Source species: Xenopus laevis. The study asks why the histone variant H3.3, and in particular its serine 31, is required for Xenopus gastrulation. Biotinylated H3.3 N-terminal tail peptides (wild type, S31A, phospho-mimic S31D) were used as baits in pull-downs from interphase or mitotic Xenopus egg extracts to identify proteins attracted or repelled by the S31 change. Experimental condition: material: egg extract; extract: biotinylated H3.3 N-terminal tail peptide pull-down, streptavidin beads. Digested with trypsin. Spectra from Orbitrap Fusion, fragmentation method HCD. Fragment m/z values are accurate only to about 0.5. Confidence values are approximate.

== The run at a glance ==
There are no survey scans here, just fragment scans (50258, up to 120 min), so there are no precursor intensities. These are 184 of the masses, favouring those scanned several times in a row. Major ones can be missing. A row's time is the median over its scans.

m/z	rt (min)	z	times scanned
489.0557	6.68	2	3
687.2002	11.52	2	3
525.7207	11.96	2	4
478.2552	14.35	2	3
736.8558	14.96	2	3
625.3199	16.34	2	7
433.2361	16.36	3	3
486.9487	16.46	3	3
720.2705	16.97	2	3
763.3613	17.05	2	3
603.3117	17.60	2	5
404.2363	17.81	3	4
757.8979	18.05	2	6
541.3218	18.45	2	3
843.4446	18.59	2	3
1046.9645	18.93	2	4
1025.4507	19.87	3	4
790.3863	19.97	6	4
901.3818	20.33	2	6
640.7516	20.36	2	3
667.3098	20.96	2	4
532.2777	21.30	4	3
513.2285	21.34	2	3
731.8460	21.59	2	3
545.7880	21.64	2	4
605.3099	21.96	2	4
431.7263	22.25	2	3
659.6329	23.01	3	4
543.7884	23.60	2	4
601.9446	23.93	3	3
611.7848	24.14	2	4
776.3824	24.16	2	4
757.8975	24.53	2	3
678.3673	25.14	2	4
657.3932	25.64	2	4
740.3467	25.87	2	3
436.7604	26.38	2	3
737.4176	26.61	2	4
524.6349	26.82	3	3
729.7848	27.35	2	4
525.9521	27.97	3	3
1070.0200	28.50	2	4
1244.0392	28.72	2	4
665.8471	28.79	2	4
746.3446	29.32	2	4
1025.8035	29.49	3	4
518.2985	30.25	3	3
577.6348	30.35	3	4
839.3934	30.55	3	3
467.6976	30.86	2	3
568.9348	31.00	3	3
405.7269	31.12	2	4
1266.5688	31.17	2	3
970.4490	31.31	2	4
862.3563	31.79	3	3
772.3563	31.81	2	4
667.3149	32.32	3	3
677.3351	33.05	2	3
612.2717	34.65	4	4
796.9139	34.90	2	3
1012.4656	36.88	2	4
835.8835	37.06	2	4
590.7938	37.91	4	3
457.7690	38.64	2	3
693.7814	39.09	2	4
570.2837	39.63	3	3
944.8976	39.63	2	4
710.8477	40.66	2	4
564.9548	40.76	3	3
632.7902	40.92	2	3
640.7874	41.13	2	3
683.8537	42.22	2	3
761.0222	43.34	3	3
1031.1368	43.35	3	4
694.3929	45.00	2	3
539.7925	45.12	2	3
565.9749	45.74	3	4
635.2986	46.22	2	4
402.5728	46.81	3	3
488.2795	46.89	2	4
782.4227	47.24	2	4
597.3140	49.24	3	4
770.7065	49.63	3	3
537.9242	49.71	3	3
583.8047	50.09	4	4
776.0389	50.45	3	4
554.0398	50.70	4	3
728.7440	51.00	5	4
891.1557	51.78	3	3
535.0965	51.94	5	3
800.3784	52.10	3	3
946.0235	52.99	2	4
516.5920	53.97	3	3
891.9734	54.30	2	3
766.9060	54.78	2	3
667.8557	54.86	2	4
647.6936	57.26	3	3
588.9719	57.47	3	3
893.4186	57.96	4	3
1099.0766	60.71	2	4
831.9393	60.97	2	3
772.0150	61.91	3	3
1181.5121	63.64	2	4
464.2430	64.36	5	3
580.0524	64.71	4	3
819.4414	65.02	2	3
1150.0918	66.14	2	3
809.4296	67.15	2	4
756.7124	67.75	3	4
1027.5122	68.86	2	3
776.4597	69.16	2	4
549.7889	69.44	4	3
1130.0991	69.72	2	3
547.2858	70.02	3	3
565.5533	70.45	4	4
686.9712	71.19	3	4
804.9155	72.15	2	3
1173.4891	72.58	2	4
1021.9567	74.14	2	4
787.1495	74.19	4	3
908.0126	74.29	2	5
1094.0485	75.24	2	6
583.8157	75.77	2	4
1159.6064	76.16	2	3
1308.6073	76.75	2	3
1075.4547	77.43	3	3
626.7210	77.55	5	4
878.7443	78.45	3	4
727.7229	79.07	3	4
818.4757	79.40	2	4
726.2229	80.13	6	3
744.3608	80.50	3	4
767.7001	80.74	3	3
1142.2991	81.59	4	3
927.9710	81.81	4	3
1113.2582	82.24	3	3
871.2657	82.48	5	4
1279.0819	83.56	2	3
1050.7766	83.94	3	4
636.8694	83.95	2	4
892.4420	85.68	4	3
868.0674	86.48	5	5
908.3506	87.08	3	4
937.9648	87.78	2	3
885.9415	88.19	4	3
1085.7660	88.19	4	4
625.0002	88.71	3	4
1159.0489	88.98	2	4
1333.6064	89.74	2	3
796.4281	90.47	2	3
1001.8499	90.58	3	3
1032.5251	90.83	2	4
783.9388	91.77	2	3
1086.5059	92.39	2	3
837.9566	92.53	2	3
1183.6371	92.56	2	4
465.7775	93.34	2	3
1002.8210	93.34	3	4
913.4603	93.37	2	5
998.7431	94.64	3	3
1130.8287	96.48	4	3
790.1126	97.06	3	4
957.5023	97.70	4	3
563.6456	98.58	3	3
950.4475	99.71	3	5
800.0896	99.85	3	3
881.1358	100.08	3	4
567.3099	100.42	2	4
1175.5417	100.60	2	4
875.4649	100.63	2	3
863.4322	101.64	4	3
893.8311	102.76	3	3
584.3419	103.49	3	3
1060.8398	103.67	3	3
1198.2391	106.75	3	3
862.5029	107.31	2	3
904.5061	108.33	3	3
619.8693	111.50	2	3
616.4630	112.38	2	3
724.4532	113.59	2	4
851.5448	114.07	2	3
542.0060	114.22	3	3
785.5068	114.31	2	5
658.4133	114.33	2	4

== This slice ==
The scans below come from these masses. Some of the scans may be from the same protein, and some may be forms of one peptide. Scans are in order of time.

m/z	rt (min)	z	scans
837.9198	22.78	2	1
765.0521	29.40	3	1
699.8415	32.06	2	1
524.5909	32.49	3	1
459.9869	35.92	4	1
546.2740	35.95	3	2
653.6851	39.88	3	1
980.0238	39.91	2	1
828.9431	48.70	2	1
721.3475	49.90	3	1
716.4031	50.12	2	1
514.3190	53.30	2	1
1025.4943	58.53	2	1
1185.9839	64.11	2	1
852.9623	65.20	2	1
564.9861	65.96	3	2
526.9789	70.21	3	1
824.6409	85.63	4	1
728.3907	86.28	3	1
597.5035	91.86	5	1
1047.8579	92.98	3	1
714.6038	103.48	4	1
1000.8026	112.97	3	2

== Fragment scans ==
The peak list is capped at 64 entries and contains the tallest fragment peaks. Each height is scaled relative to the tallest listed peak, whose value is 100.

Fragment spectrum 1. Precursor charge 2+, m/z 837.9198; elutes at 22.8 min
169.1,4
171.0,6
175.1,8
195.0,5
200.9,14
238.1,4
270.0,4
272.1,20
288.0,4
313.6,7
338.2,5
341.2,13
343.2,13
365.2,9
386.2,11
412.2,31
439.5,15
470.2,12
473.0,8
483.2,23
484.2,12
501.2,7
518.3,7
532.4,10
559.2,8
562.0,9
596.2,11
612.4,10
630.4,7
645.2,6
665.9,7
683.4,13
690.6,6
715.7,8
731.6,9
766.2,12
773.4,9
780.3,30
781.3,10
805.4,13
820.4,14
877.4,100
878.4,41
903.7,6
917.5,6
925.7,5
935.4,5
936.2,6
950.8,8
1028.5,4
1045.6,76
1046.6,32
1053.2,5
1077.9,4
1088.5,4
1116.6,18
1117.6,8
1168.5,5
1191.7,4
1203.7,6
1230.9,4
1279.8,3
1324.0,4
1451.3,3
Putative peptide: AEAAESAPAPPPAEPAAK 99%
Annotated peaks:
200.9 → b2
272.1 → b3
343.2 → b4
386.2 → y4
439.5 → y9^2
559.2 → b6
630.4 → b7
683.4 → y7
780.3 → y8
781.3 → y8 isotope
877.4 → y9
878.4 → y9 isotope
1028.5 → y11-NH3
1045.6 → y11
1046.6 → y11 isotope
1116.6 → y12
1117.6 → y12 isotope
1203.7 → y13

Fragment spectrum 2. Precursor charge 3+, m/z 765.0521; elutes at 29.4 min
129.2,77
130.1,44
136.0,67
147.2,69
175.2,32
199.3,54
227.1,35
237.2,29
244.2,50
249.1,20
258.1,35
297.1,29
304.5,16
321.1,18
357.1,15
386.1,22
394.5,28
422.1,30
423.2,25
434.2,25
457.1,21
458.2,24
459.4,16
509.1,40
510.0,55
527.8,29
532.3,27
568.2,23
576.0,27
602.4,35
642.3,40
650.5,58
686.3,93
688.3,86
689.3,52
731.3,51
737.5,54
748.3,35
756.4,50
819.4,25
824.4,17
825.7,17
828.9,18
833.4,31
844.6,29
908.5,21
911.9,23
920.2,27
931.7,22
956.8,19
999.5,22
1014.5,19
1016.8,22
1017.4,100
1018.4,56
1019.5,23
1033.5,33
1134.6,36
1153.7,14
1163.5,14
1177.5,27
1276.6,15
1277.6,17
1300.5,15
Putative peptide: ILQDAAGSKEYVPTATENEQK with an M+1 precursor 90%
Annotated peaks:
129.2 → y1-H2O
136.0 → imm. Y
147.2 → y1
199.3 → a2
227.1 → b2
737.5 → b14^2
748.3 → y6
756.4 → b8
819.4 → y7
911.9 → y17^2
999.5 → y9-H2O
1017.4 → y9
1018.4 → y9 isotope
1033.5 → y19^2

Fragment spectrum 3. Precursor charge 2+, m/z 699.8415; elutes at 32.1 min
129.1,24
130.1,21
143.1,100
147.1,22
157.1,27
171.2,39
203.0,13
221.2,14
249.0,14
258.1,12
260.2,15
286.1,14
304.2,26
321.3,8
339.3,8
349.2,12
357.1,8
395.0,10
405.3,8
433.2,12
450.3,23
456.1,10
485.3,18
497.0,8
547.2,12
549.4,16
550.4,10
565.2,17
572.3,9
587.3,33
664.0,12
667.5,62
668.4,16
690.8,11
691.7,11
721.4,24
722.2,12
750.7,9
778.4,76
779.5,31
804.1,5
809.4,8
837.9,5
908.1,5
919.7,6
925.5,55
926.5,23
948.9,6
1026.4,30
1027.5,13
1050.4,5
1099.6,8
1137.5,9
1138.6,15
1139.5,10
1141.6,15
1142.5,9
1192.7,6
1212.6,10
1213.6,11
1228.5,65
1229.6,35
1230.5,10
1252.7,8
Putative peptide: AVSDTFGGVDTTTK 99%
Annotated peaks:
129.1 → y1-H2O
143.1 → a2
147.1 → y1
171.2 → b2
258.1 → b3
349.2 → y3
433.2 → y4-NH3
450.3 → y4
456.1 → b5-H2O
547.2 → y5-H2O
565.2 → y5
690.8 → precursor-H2O^2
721.4 → y7
722.2 → y7 isotope
778.4 → y8
779.5 → y8 isotope
925.5 → y9
926.5 → y9 isotope
1026.4 → y10
1027.5 → y10 isotope
1050.4 → b11
1141.6 → y11
1142.5 → y11 isotope
1228.5 → y12
1229.6 → y12 isotope
1252.7 → b13

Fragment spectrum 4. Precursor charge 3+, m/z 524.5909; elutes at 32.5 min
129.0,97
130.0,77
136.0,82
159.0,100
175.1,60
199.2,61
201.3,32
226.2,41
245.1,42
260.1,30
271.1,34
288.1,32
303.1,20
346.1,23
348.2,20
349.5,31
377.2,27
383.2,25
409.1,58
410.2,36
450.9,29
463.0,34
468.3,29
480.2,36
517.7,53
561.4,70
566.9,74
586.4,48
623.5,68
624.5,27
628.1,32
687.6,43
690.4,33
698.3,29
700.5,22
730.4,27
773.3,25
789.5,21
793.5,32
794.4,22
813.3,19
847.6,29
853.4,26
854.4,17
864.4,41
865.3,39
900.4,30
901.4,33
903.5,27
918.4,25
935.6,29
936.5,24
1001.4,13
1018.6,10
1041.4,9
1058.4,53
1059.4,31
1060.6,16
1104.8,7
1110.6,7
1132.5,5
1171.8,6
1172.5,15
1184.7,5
Putative peptide: WTLLGTSDGQNHSR 99%
Annotated peaks:
159.0 → imm. W
175.1 → y1
260.1 → a2
288.1 → b2
383.2 → b3-H2O
450.9 → y8^2
586.4 → y11^2
698.3 → y6
813.3 → y7
900.4 → y8
1001.4 → y9
1041.4 → y10-NH3 or b10-H2O
1058.4 → y10
1171.8 → y11

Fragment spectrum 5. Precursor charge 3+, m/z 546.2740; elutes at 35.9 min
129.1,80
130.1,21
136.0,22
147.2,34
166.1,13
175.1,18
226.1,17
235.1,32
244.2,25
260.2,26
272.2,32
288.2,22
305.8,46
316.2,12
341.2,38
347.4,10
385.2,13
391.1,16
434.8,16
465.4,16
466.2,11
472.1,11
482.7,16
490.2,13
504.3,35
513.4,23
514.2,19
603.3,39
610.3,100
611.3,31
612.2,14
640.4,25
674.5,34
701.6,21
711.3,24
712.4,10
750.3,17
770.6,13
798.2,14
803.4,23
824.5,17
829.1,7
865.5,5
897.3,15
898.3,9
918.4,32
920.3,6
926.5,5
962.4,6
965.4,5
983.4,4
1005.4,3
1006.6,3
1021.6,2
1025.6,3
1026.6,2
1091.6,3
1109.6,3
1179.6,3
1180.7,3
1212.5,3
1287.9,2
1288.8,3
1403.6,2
Putative peptide: PHDDFADKTPQLPR 99%
Annotated peaks:
175.1 → y1
235.1 → b2
272.2 → y2
305.8 → y5^2
385.2 → y3
391.1 → b7-H2O^2 or b7-NH3^2
504.3 → y9-H2O^2
513.4 → y9^2 or y4
610.3 → y5
611.3 → y5 isotope
674.5 → b12-H2O^2
711.3 → y6
712.4 → y6 isotope
770.6 → y13^2
798.2 → b7
926.5 → b8
1025.6 → y9
1026.6 → y9 isotope

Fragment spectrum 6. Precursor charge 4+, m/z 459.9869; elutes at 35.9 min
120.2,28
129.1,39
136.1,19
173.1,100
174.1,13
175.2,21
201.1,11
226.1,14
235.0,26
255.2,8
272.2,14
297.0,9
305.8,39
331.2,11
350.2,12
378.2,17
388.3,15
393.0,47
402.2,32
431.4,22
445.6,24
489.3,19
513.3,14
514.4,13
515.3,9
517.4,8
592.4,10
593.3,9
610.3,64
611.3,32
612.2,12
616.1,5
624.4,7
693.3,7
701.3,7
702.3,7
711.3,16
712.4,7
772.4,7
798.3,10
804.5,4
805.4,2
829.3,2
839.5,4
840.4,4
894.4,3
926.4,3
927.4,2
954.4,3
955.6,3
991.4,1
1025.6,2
Against scan 5, the neutral mass is about 200.12 Da heavier. Recurring here: scan 5's y1, y2, y5, y5^2, y6 and y9.
Putative peptide: SLPHDDFADKTPQLPR 99%
Annotated peaks:
120.2 → imm. F
173.1 → a2
175.2 → y1
201.1 → b2
255.2 → y2-NH3
272.2 → y2
305.8 → y5^2
513.3 → y4
592.4 → y5-H2O
610.3 → y5
611.3 → y5 isotope
702.3 → y12^2
711.3 → y6
712.4 → y6 isotope
839.5 → y7
954.4 → y8
1025.6 → y9

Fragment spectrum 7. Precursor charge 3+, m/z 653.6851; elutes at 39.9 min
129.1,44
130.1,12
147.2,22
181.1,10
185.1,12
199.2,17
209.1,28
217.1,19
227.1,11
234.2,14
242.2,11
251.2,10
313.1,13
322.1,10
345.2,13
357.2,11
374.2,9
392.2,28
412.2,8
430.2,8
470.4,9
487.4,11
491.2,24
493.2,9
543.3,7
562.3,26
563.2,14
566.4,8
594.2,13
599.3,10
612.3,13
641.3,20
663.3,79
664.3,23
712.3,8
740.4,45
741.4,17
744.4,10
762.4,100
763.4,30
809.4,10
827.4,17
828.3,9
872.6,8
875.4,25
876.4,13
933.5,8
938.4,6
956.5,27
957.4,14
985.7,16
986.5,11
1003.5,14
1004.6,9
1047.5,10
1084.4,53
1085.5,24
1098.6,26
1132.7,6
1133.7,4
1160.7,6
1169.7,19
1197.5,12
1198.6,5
Putative peptide: KPSSGPSVSEQIVTAVSASK 99%
Annotated peaks:
129.1 → y1-H2O
147.2 → y1
217.1 → y2-NH3
234.2 → y2
313.1 → b3
374.2 → y4-H2O
392.2 → y4
491.2 → y5
562.3 → y6
599.3 → b12^2
641.3 → b7
663.3 → y7
664.3 → y7 isotope
712.3 → a8
740.4 → b8
741.4 → b8 isotope
744.4 → y8-H2O
762.4 → y8
763.4 → y8 isotope
809.4 → b9-H2O
827.4 → b9
828.3 → b9 isotope
875.4 → y9
876.4 → y9 isotope
938.4 → b10-H2O
956.5 → b10
957.4 → b10 isotope
1003.5 → y10
1004.6 → y10 isotope
1084.4 → b11
1085.5 → b11 isotope
1132.7 → y11
1133.7 → y11 isotope
1197.5 → b12
1198.6 → b12 isotope

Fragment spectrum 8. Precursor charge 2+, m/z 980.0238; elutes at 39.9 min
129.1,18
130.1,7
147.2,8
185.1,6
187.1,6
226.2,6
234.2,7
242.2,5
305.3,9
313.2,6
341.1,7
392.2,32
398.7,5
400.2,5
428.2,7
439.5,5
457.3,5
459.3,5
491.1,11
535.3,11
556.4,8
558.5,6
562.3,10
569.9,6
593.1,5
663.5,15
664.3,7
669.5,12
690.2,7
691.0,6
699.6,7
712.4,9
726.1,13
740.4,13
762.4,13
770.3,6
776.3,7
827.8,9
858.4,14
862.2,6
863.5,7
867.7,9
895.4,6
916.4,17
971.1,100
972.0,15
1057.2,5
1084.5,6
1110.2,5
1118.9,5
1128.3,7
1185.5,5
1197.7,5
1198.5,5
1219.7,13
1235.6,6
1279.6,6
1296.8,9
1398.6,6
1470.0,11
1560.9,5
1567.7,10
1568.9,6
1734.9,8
Same neutral mass as scan 7, in a different charge state and at about the same time. Shared peaks include scan 7's b12, y1, y2, y4, y5, y6, y7 and y8.
Putative peptide: KPSSGPSVSEQIVTAVSASK 99%
Annotated peaks:
129.1 → y1-H2O
147.2 → y1
226.2 → b2
234.2 → y2
305.3 → y3
313.2 → b3
392.2 → y4
400.2 → b4
457.3 → b5
491.1 → y5
562.3 → y6
663.5 → y7
664.3 → y7 isotope
712.4 → a8
726.1 → b15-H2O^2
740.4 → b8
762.4 → y8
827.8 → b17^2 or b9
858.4 → y9-NH3 or y18-H2O^2
867.7 → y18^2
916.4 → y19^2
971.1 → precursor-H2O^2
1084.5 → b11
1197.7 → b12
1198.5 → b12 isotope
1219.7 → y12
1279.6 → b13-NH3
1296.8 → b13
1567.7 → b16
1568.9 → b16 isotope

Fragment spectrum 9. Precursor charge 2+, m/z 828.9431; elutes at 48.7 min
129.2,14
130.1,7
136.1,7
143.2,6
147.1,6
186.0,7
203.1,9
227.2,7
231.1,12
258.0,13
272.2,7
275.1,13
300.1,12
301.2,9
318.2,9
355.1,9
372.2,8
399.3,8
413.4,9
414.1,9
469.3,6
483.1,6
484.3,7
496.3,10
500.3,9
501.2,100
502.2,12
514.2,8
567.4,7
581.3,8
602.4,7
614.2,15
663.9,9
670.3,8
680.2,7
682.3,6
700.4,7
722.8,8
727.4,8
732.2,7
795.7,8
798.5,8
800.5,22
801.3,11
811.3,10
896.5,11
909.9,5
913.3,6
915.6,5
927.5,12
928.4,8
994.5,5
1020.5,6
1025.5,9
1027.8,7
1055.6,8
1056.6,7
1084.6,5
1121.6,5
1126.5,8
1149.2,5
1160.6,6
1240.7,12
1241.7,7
Putative peptide: TESVNAQSIIIPEQK 99%
Annotated peaks:
147.1 → y1
203.1 → a2
231.1 → b2
275.1 → y2
300.1 → b3-H2O
318.2 → b3
399.3 → b4-H2O
483.1 → y4-H2O
484.3 → y4-NH3
501.2 → y4
502.2 → y4 isotope
514.2 → b5-NH3
614.2 → y5
670.3 → y12^2
727.4 → y6
913.3 → b9-NH3
927.5 → y8
928.4 → y8 isotope
1025.5 → b10-H2O
1055.6 → y9
1126.5 → y10
1240.7 → y11
1241.7 → y11 isotope

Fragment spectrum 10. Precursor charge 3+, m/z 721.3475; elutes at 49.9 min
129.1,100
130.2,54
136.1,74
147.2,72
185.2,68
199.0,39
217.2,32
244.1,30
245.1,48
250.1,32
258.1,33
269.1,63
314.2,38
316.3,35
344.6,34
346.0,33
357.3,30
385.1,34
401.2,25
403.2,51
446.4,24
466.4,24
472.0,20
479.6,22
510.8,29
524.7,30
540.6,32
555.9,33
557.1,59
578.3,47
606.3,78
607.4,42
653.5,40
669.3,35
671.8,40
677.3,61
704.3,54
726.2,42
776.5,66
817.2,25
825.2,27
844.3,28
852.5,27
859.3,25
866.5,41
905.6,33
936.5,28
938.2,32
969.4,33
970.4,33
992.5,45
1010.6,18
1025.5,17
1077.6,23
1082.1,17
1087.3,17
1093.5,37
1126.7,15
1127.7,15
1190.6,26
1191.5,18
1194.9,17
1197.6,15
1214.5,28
Putative peptide: MHTADIGGQGTTSEVVQSICK 99%
Annotated peaks:
129.1 → y1-H2O
147.2 → y1
250.1 → y2
269.1 → b2
578.3 → y5
669.3 → b6
677.3 → y6
726.2 → b7
776.5 → y7
852.5 → y17-H2O^2
905.6 → y8
992.5 → y9
1093.5 → y10

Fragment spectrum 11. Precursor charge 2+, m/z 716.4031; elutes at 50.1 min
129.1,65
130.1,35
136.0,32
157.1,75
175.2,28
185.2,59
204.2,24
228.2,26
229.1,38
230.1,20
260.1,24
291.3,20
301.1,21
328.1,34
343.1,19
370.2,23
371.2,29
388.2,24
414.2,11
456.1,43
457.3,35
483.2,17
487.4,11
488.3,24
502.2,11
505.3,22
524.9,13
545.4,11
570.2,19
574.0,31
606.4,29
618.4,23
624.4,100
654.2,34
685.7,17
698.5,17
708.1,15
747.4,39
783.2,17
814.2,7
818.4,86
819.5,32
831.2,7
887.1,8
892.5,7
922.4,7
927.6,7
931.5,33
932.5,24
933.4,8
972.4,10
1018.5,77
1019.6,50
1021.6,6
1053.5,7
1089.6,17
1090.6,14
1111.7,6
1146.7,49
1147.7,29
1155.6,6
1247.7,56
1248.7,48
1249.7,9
Putative peptide: AITGASLAEIMAKR 99%
Annotated peaks:
157.1 → a2
175.2 → y1
185.2 → b2
343.1 → b4
414.2 → b5
483.2 → b6-H2O
487.4 → y4-H2O
488.3 → y4-NH3
505.3 → y4
545.4 → y10^2
574.0 → y11^2
618.4 → y5
624.4 → y12^2
747.4 → y6
814.2 → b9
818.4 → y7
819.5 → y7 isotope
927.6 → b10
931.5 → y8
932.5 → y8 isotope
1018.5 → y9
1019.6 → y9 isotope
1089.6 → y10
1090.6 → y10 isotope
1111.7 → b12-H2O
1146.7 → y11
1147.7 → y11 isotope
1247.7 → y12
1248.7 → y12 isotope

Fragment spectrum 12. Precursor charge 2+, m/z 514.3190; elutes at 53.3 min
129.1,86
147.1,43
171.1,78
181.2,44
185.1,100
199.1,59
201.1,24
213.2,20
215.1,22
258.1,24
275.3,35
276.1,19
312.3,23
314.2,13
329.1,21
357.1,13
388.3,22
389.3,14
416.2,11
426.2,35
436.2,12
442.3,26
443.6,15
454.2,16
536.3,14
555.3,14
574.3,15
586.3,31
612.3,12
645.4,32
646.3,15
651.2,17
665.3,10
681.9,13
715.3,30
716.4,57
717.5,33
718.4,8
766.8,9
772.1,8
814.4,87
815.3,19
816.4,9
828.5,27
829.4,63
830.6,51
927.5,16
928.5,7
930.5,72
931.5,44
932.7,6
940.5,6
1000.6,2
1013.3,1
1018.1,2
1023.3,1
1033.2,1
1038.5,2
Putative peptide: PTIAAWIKK 99%
Annotated peaks:
129.1 → y1-H2O
147.1 → y1
171.1 → a2
199.1 → b2
258.1 → y2-NH3
275.3 → y2
312.3 → b3
388.3 → y3
436.2 → b5-H2O
454.2 → b5
574.3 → y4
612.3 → a6
645.4 → y5
646.3 → y5 isotope
716.4 → y6
717.5 → y6 isotope
829.4 → y7
930.5 → y8
931.5 → y8 isotope

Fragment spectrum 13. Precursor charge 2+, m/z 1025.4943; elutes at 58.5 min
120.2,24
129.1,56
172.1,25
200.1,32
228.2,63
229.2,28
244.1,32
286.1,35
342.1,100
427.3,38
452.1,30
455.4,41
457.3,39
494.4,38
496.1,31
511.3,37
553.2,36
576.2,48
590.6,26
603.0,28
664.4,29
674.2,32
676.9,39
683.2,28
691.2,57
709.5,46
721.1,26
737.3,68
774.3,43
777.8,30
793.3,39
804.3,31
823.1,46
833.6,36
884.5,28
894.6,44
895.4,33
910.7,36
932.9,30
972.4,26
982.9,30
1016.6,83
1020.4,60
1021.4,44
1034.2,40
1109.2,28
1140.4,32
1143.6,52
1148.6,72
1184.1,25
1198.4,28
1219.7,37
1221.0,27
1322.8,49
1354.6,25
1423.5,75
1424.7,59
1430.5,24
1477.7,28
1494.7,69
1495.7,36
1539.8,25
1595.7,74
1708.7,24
Putative peptide: GGINLTATCAQSELDNDTVK 99%
Annotated peaks:
129.1 → y1-H2O
200.1 → a3
228.2 → b3
342.1 → b4
455.4 → b5
576.2 → y5
691.2 → y6
804.3 → y7
884.5 → b10-H2O
1016.6 → precursor-H2O^2
1020.4 → y9
1021.4 → y9 isotope
1148.6 → y10
1219.7 → y11
1322.8 → y12
1423.5 → y13
1424.7 → y13 isotope
1477.7 → y14-NH3
1494.7 → y14
1495.7 → y14 isotope
1595.7 → y15
1708.7 → y16

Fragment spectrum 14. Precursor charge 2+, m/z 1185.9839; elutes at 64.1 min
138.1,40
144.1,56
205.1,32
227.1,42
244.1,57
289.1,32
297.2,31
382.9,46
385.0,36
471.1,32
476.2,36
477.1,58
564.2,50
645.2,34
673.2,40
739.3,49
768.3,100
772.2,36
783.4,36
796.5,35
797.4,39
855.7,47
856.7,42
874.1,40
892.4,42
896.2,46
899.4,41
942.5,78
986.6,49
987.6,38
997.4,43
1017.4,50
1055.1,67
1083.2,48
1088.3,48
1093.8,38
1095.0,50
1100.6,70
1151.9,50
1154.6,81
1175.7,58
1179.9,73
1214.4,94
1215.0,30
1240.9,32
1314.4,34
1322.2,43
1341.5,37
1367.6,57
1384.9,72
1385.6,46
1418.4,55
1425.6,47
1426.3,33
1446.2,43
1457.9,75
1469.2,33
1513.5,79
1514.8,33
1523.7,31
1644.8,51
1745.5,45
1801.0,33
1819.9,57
Putative peptide: MGGSGYSSMEGINNMSGFSGMNR 99%
Annotated peaks:
289.1 → y2
477.1 → y4
564.2 → y5
768.3 → y7
1100.6 → y10
1214.4 → y11
1384.9 → y13
1513.5 → y14
1644.8 → y15

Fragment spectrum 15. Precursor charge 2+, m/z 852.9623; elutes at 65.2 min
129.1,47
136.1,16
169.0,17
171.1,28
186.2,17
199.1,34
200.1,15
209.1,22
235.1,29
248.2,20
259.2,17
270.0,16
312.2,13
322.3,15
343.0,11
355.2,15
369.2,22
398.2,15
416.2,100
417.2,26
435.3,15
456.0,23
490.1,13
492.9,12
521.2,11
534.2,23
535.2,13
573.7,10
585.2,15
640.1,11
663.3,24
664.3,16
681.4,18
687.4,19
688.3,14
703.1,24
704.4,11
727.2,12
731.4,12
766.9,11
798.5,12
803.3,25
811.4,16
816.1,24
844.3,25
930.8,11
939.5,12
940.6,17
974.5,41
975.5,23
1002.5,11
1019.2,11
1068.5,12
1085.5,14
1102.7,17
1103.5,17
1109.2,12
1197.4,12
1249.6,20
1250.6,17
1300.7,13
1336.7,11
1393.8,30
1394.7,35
Putative peptide: TPIGSFQGTLSSLPATK 99%
Annotated peaks:
129.1 → y1-H2O
171.1 → a2
199.1 → b2
248.2 → y2
312.2 → b3
369.2 → b4
398.2 → y4-H2O
416.2 → y4
417.2 → y4 isotope
731.4 → b7
798.5 → y8-H2O
974.5 → y10
975.5 → y10 isotope
1002.5 → b10
1085.5 → y11-NH3
1102.7 → y11
1249.6 → y12
1250.6 → y12 isotope
1336.7 → y13
1393.8 → y14

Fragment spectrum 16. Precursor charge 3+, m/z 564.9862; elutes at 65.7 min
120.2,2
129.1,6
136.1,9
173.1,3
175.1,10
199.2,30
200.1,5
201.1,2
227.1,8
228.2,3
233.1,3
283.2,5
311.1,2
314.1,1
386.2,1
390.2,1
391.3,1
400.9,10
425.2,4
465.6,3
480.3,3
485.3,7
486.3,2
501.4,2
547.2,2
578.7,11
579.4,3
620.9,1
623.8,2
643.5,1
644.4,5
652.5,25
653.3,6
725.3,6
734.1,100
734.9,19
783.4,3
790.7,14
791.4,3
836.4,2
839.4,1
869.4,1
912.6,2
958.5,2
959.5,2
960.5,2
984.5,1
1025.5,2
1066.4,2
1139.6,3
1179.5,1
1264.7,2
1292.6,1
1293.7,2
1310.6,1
Putative peptide: LIYFNLEGRGEILR 99%
Annotated peaks:
120.2 → imm. F
136.1 → imm. Y
175.1 → y1
199.2 → a2
227.1 → b2
400.9 → y7^2
465.6 → y8^2
578.7 → y10^2
652.5 → y11^2
734.1 → y12^2
783.4 → y7-NH3
790.7 → y13^2
1139.6 → y10-NH3
1292.6 → b11

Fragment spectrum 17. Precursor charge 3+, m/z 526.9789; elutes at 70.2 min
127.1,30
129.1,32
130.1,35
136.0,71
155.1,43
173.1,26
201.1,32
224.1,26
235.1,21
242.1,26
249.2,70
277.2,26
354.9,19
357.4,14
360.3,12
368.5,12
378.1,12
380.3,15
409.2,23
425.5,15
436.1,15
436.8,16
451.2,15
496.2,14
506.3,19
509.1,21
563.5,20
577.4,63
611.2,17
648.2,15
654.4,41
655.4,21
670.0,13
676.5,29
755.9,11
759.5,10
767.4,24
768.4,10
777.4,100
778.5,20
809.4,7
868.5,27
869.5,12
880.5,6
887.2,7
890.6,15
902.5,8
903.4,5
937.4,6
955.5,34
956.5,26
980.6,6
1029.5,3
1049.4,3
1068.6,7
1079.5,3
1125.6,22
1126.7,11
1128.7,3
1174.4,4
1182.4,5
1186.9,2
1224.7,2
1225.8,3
Putative peptide: GPSLVGISTIASHLVK 99%
Annotated peaks:
127.1 → a2
129.1 → y1-H2O
130.1 → y1-NH3
155.1 → b2
224.1 → b3-H2O
242.1 → b3
249.2 → y4^2
409.2 → y12^3
496.2 → y4
563.5 → y11^2
611.2 → b13^2
654.4 → y6
655.4 → y6 isotope
767.4 → y7
768.4 → y7 isotope
868.5 → y8
869.5 → y8 isotope
937.4 → y9-H2O
955.5 → y9
956.5 → y9 isotope
1068.6 → y10
1125.6 → y11
1126.7 → y11 isotope
1224.7 → y12

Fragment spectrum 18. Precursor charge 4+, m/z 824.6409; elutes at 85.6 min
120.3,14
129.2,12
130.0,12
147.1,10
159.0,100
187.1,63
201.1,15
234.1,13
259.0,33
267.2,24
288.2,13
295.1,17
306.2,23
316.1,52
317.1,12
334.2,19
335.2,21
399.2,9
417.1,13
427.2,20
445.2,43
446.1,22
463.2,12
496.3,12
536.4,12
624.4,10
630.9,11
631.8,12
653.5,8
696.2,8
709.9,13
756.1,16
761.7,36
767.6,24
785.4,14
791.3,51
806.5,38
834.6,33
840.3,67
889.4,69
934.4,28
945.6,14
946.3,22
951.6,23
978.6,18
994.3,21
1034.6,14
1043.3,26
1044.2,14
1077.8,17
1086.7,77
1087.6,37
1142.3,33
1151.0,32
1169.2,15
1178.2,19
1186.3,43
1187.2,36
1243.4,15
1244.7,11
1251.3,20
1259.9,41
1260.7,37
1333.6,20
Putative peptide: DAEEWFFAQSEELNKEVATHTEQIQTSK 99%
Annotated peaks:
120.3 → imm. F
129.2 → y1-H2O
130.0 → y1-NH3
147.1 → y1
159.0 → imm. W
187.1 → b2
234.1 → y2
288.2 → a3
316.1 → b3
335.2 → y3
417.1 → a4 or y7^2
427.2 → b4-H2O
445.2 → b4
463.2 → y4
536.4 → y9^2
767.6 → y20^3
791.3 → y21^3
840.3 → y22^3 or b14-H2O^2
889.4 → y23^3
934.4 → y8
978.6 → y17^2
994.3 → y25^3
1043.3 → y18^2
1086.7 → y19^2
1151.0 → y20^2
1186.3 → y21^2
1243.4 → y11
1259.9 → y22^2
1333.6 → y23^2

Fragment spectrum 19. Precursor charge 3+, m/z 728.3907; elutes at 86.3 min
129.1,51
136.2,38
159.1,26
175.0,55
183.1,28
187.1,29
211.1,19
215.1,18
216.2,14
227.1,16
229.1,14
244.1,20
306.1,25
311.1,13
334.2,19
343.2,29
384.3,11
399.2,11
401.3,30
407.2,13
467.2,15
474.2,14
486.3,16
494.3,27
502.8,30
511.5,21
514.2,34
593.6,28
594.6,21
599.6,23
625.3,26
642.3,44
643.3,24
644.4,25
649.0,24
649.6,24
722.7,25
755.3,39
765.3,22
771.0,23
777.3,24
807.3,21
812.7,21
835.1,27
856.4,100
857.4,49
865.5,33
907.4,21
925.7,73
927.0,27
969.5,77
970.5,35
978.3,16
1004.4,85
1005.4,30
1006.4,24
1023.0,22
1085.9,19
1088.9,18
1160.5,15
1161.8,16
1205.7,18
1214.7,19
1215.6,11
Putative peptide: FWDTRSPNPLLTLQLPER 99%
Annotated peaks:
159.1 → imm. W
175.0 → y1
306.1 → a2
334.2 → b2
401.3 → y3
502.8 → b8^2
514.2 → y4
625.3 → y5-NH3
642.3 → y5
643.3 → y5 isotope
755.3 → y6
765.3 → a6
856.4 → y7
857.4 → y7 isotope
925.7 → y16^2
969.5 → y8
970.5 → y8 isotope
1004.4 → b8
1005.4 → b8 isotope

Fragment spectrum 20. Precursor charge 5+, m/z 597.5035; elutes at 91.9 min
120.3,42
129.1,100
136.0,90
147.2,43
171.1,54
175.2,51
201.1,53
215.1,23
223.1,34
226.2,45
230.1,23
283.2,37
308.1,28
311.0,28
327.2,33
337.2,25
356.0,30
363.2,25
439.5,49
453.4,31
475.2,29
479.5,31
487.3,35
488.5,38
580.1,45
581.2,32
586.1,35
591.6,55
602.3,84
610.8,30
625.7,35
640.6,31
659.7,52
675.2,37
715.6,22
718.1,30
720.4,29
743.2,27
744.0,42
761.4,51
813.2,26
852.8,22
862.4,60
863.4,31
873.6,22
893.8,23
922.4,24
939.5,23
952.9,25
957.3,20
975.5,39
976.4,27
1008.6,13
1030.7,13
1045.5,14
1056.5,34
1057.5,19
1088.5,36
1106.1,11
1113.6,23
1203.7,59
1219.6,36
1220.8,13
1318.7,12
Putative peptide: SSDNAPQKEVYFMGLIDILTHYDAKK 99%
Annotated peaks:
120.3 → imm. F
129.1 → y1-H2O
136.0 → imm. Y
147.2 → y1
175.2 → b2
475.2 → b5
479.5 → b9^2
488.5 → y8^2
602.3 → y10^2
715.6 → y12^2
744.0 → y13^2
761.4 → y6
862.4 → y7
863.4 → y7 isotope
939.5 → b9-H2O or b17-H2O^2
957.3 → b9
975.5 → y8
976.4 → y8 isotope
1056.5 → b10
1057.5 → b10 isotope
1203.7 → y10
1219.6 → b11
1220.8 → b11 isotope

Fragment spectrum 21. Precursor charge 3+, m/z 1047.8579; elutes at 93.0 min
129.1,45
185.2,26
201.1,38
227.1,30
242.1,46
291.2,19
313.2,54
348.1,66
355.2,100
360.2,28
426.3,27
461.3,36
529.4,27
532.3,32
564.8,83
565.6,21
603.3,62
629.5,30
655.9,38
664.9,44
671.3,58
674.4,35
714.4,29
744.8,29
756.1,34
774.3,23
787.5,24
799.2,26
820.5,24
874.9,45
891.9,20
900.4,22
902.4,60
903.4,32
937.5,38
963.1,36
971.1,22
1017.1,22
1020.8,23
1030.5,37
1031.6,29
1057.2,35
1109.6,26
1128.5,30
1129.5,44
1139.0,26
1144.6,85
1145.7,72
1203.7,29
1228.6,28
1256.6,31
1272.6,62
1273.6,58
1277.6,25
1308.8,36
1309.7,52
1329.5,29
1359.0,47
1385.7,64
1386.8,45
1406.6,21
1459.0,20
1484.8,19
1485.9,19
Putative peptide: AEPEKPPSYEEAVTEVLQNQDLAAALGGSK 99%
Annotated peaks:
129.1 → y1-H2O
201.1 → b2
291.2 → y3
348.1 → y4
461.3 → y5
532.3 → y6
564.8 → b10^2
603.3 → y7
629.5 → b11^2
664.9 → b12^2
674.4 → y8
714.4 → b13^2
787.5 → y9
820.5 → b15-H2O^2
902.4 → y10
903.4 → y10 isotope
1030.5 → y11
1031.6 → y11 isotope
1128.5 → b10
1144.6 → y12
1145.7 → y12 isotope
1272.6 → y13
1273.6 → y13 isotope
1385.7 → y14
1386.8 → y14 isotope
1484.8 → y15
1485.9 → y15 isotope

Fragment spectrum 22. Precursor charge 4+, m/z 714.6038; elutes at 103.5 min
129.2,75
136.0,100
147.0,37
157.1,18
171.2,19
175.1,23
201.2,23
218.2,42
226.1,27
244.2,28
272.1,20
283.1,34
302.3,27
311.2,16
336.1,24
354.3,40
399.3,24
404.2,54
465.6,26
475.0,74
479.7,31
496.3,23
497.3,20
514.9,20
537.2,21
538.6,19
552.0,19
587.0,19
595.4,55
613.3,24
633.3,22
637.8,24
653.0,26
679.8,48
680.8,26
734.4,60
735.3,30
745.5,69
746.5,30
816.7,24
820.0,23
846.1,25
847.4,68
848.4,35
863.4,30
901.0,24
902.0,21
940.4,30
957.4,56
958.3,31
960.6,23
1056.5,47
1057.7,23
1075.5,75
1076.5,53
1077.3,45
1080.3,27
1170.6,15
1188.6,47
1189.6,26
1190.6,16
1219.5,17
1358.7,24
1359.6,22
Compared with scan 20, this peptide measures about 128.10 Da lighter. The peaks in common include that scan's b2, b5, b9, b9^2, b10, b11 and y1. Moved by the same mass, divided by the ion's charge: scan 20's y6 to 633.3 (y5 here), y7 to 734.4 (y6 here), y8 to 847.4 (y7 here), y10 to 1075.5 (y9 here), y13^2 to 679.8 (y12^2 here).
Putative peptide: SSDNAPQKEVYFMGLIDILTHYDAK 99%
Annotated peaks:
129.2 → y1-H2O
136.0 → imm. Y
147.0 → y1
175.1 → b2
201.2 → y2-NH3
218.2 → y2
272.1 → b3-H2O
404.2 → b4
475.0 → b5
479.7 → b9^2
496.3 → y4
633.3 → y5
679.8 → y12^2
734.4 → y6
735.3 → y6 isotope
745.5 → y13^2
847.4 → y7
848.4 → y7 isotope
940.4 → b9-NH3
957.4 → b9
958.3 → b9 isotope
960.6 → y8
1056.5 → b10
1075.5 → y9
1076.5 → y9 isotope
1170.6 → y10-H2O
1188.6 → y10
1189.6 → y10 isotope
1219.5 → b11
1358.7 → y12
1359.6 → y12 isotope

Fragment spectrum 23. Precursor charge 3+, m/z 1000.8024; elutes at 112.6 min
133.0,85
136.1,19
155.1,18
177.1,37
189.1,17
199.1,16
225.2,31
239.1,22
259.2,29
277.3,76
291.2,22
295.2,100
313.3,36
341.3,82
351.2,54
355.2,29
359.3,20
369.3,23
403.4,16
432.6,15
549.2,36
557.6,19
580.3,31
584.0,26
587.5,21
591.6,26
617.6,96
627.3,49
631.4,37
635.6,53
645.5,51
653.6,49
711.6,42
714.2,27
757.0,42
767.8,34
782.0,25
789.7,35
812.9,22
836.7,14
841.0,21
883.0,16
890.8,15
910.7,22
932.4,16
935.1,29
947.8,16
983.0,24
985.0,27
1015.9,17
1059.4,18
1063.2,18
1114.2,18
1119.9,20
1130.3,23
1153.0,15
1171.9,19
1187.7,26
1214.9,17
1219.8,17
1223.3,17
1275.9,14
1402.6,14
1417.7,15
Putative peptide: unknown

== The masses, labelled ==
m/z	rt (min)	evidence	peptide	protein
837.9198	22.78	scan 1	AEAAESAPAPPPAEPAAK	Histone H1A (P06892)
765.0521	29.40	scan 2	ILQDAAGSKEYVPTATENEQK with an M+1 precursor	ecd.S
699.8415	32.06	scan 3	AVSDTFGGVDTTTK	Nogo
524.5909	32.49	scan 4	WTLLGTSDGQNHSR	Gem-associated protein 5-like isoform X1 (A0A8J1MKQ4)
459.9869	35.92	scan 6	SLPHDDFADKTPQLPR	a variant or close relative of myef2.L
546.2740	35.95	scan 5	PHDDFADKTPQLPR	a variant or close relative of myef2.L
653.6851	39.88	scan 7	KPSSGPSVSEQIVTAVSASK	Histone H1A (P06892)
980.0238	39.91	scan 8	KPSSGPSVSEQIVTAVSASK	Histone H1A (P06892)
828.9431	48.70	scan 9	TESVNAQSIIIPEQK	Nogo
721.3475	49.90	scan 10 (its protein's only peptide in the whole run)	MHTADIGGQGTTSEVVQSICK	Isocitrate dehydrogenase [NAD] subunit, mitochondrial (A0A974C2M7) (rests on one peptide)
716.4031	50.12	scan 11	AITGASLAEIMAKR	rpl24.S
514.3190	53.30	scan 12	PTIAAWIKK	hpgds.S
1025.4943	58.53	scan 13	GGINLTATCAQSELDNDTVK	drg1
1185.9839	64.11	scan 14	MGGSGYSSMEGINNMSGFSGMNR	a variant or close relative of myef2.L
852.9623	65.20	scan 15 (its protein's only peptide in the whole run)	TPIGSFQGTLSSLPATK	acat1-a (or a close relative) (rests on one peptide)
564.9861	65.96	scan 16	LIYFNLEGRGEILR	hpgds.S
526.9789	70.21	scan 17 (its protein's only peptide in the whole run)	GPSLVGISTIASHLVK	Eukaryotic translation elongation factor 1 epsilon-1 (A0A974HFV6) (rests on one peptide)
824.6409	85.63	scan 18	DAEEWFFAQSEELNKEVATHTEQIQTSK	krt19.L (or a close relative)
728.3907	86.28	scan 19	FWDTRSPNPLLTLQLPER	Rae1 protein homolog (A0A974H2F2)
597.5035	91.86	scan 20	SSDNAPQKEVYFMGLIDILTHYDAKK	pip4k2c
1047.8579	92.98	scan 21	AEPEKPPSYEEAVTEVLQNQDLAAALGGSK	Nogo
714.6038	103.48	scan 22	SSDNAPQKEVYFMGLIDILTHYDAK	pip4k2c
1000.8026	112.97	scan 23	unknown	-

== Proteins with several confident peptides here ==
- Scans 1, 7 and 8: 2 peptides of Histone H1A (P06892). These scans cover residues 2-19 and 39-58 of its 210 residues.
- Scans 3, 9 and 21: 3 peptides of Reticulon (Nogo, Q5JBS0). These scans cover residues 542-571, 651-665 and 799-812 of its 1043 residues.
- Scans 5, 6 and 14: 3 peptides of MGC131089 protein (myef2.L, Q32NK0) or of its close relatives.
- Scans 12 and 16: 2 peptides of glutathione transferase (hpgds.S, Q7SZA7). These scans cover residues 6-19 and 180-188 of its 197 residues.
- Scans 20 and 22: 2 peptides of Phosphatidylinositol 5-phosphate 4-kinase type-2 gamma (pip4k2c, Q5PQ01). These scans cover residues 356-381 of its 419 residues.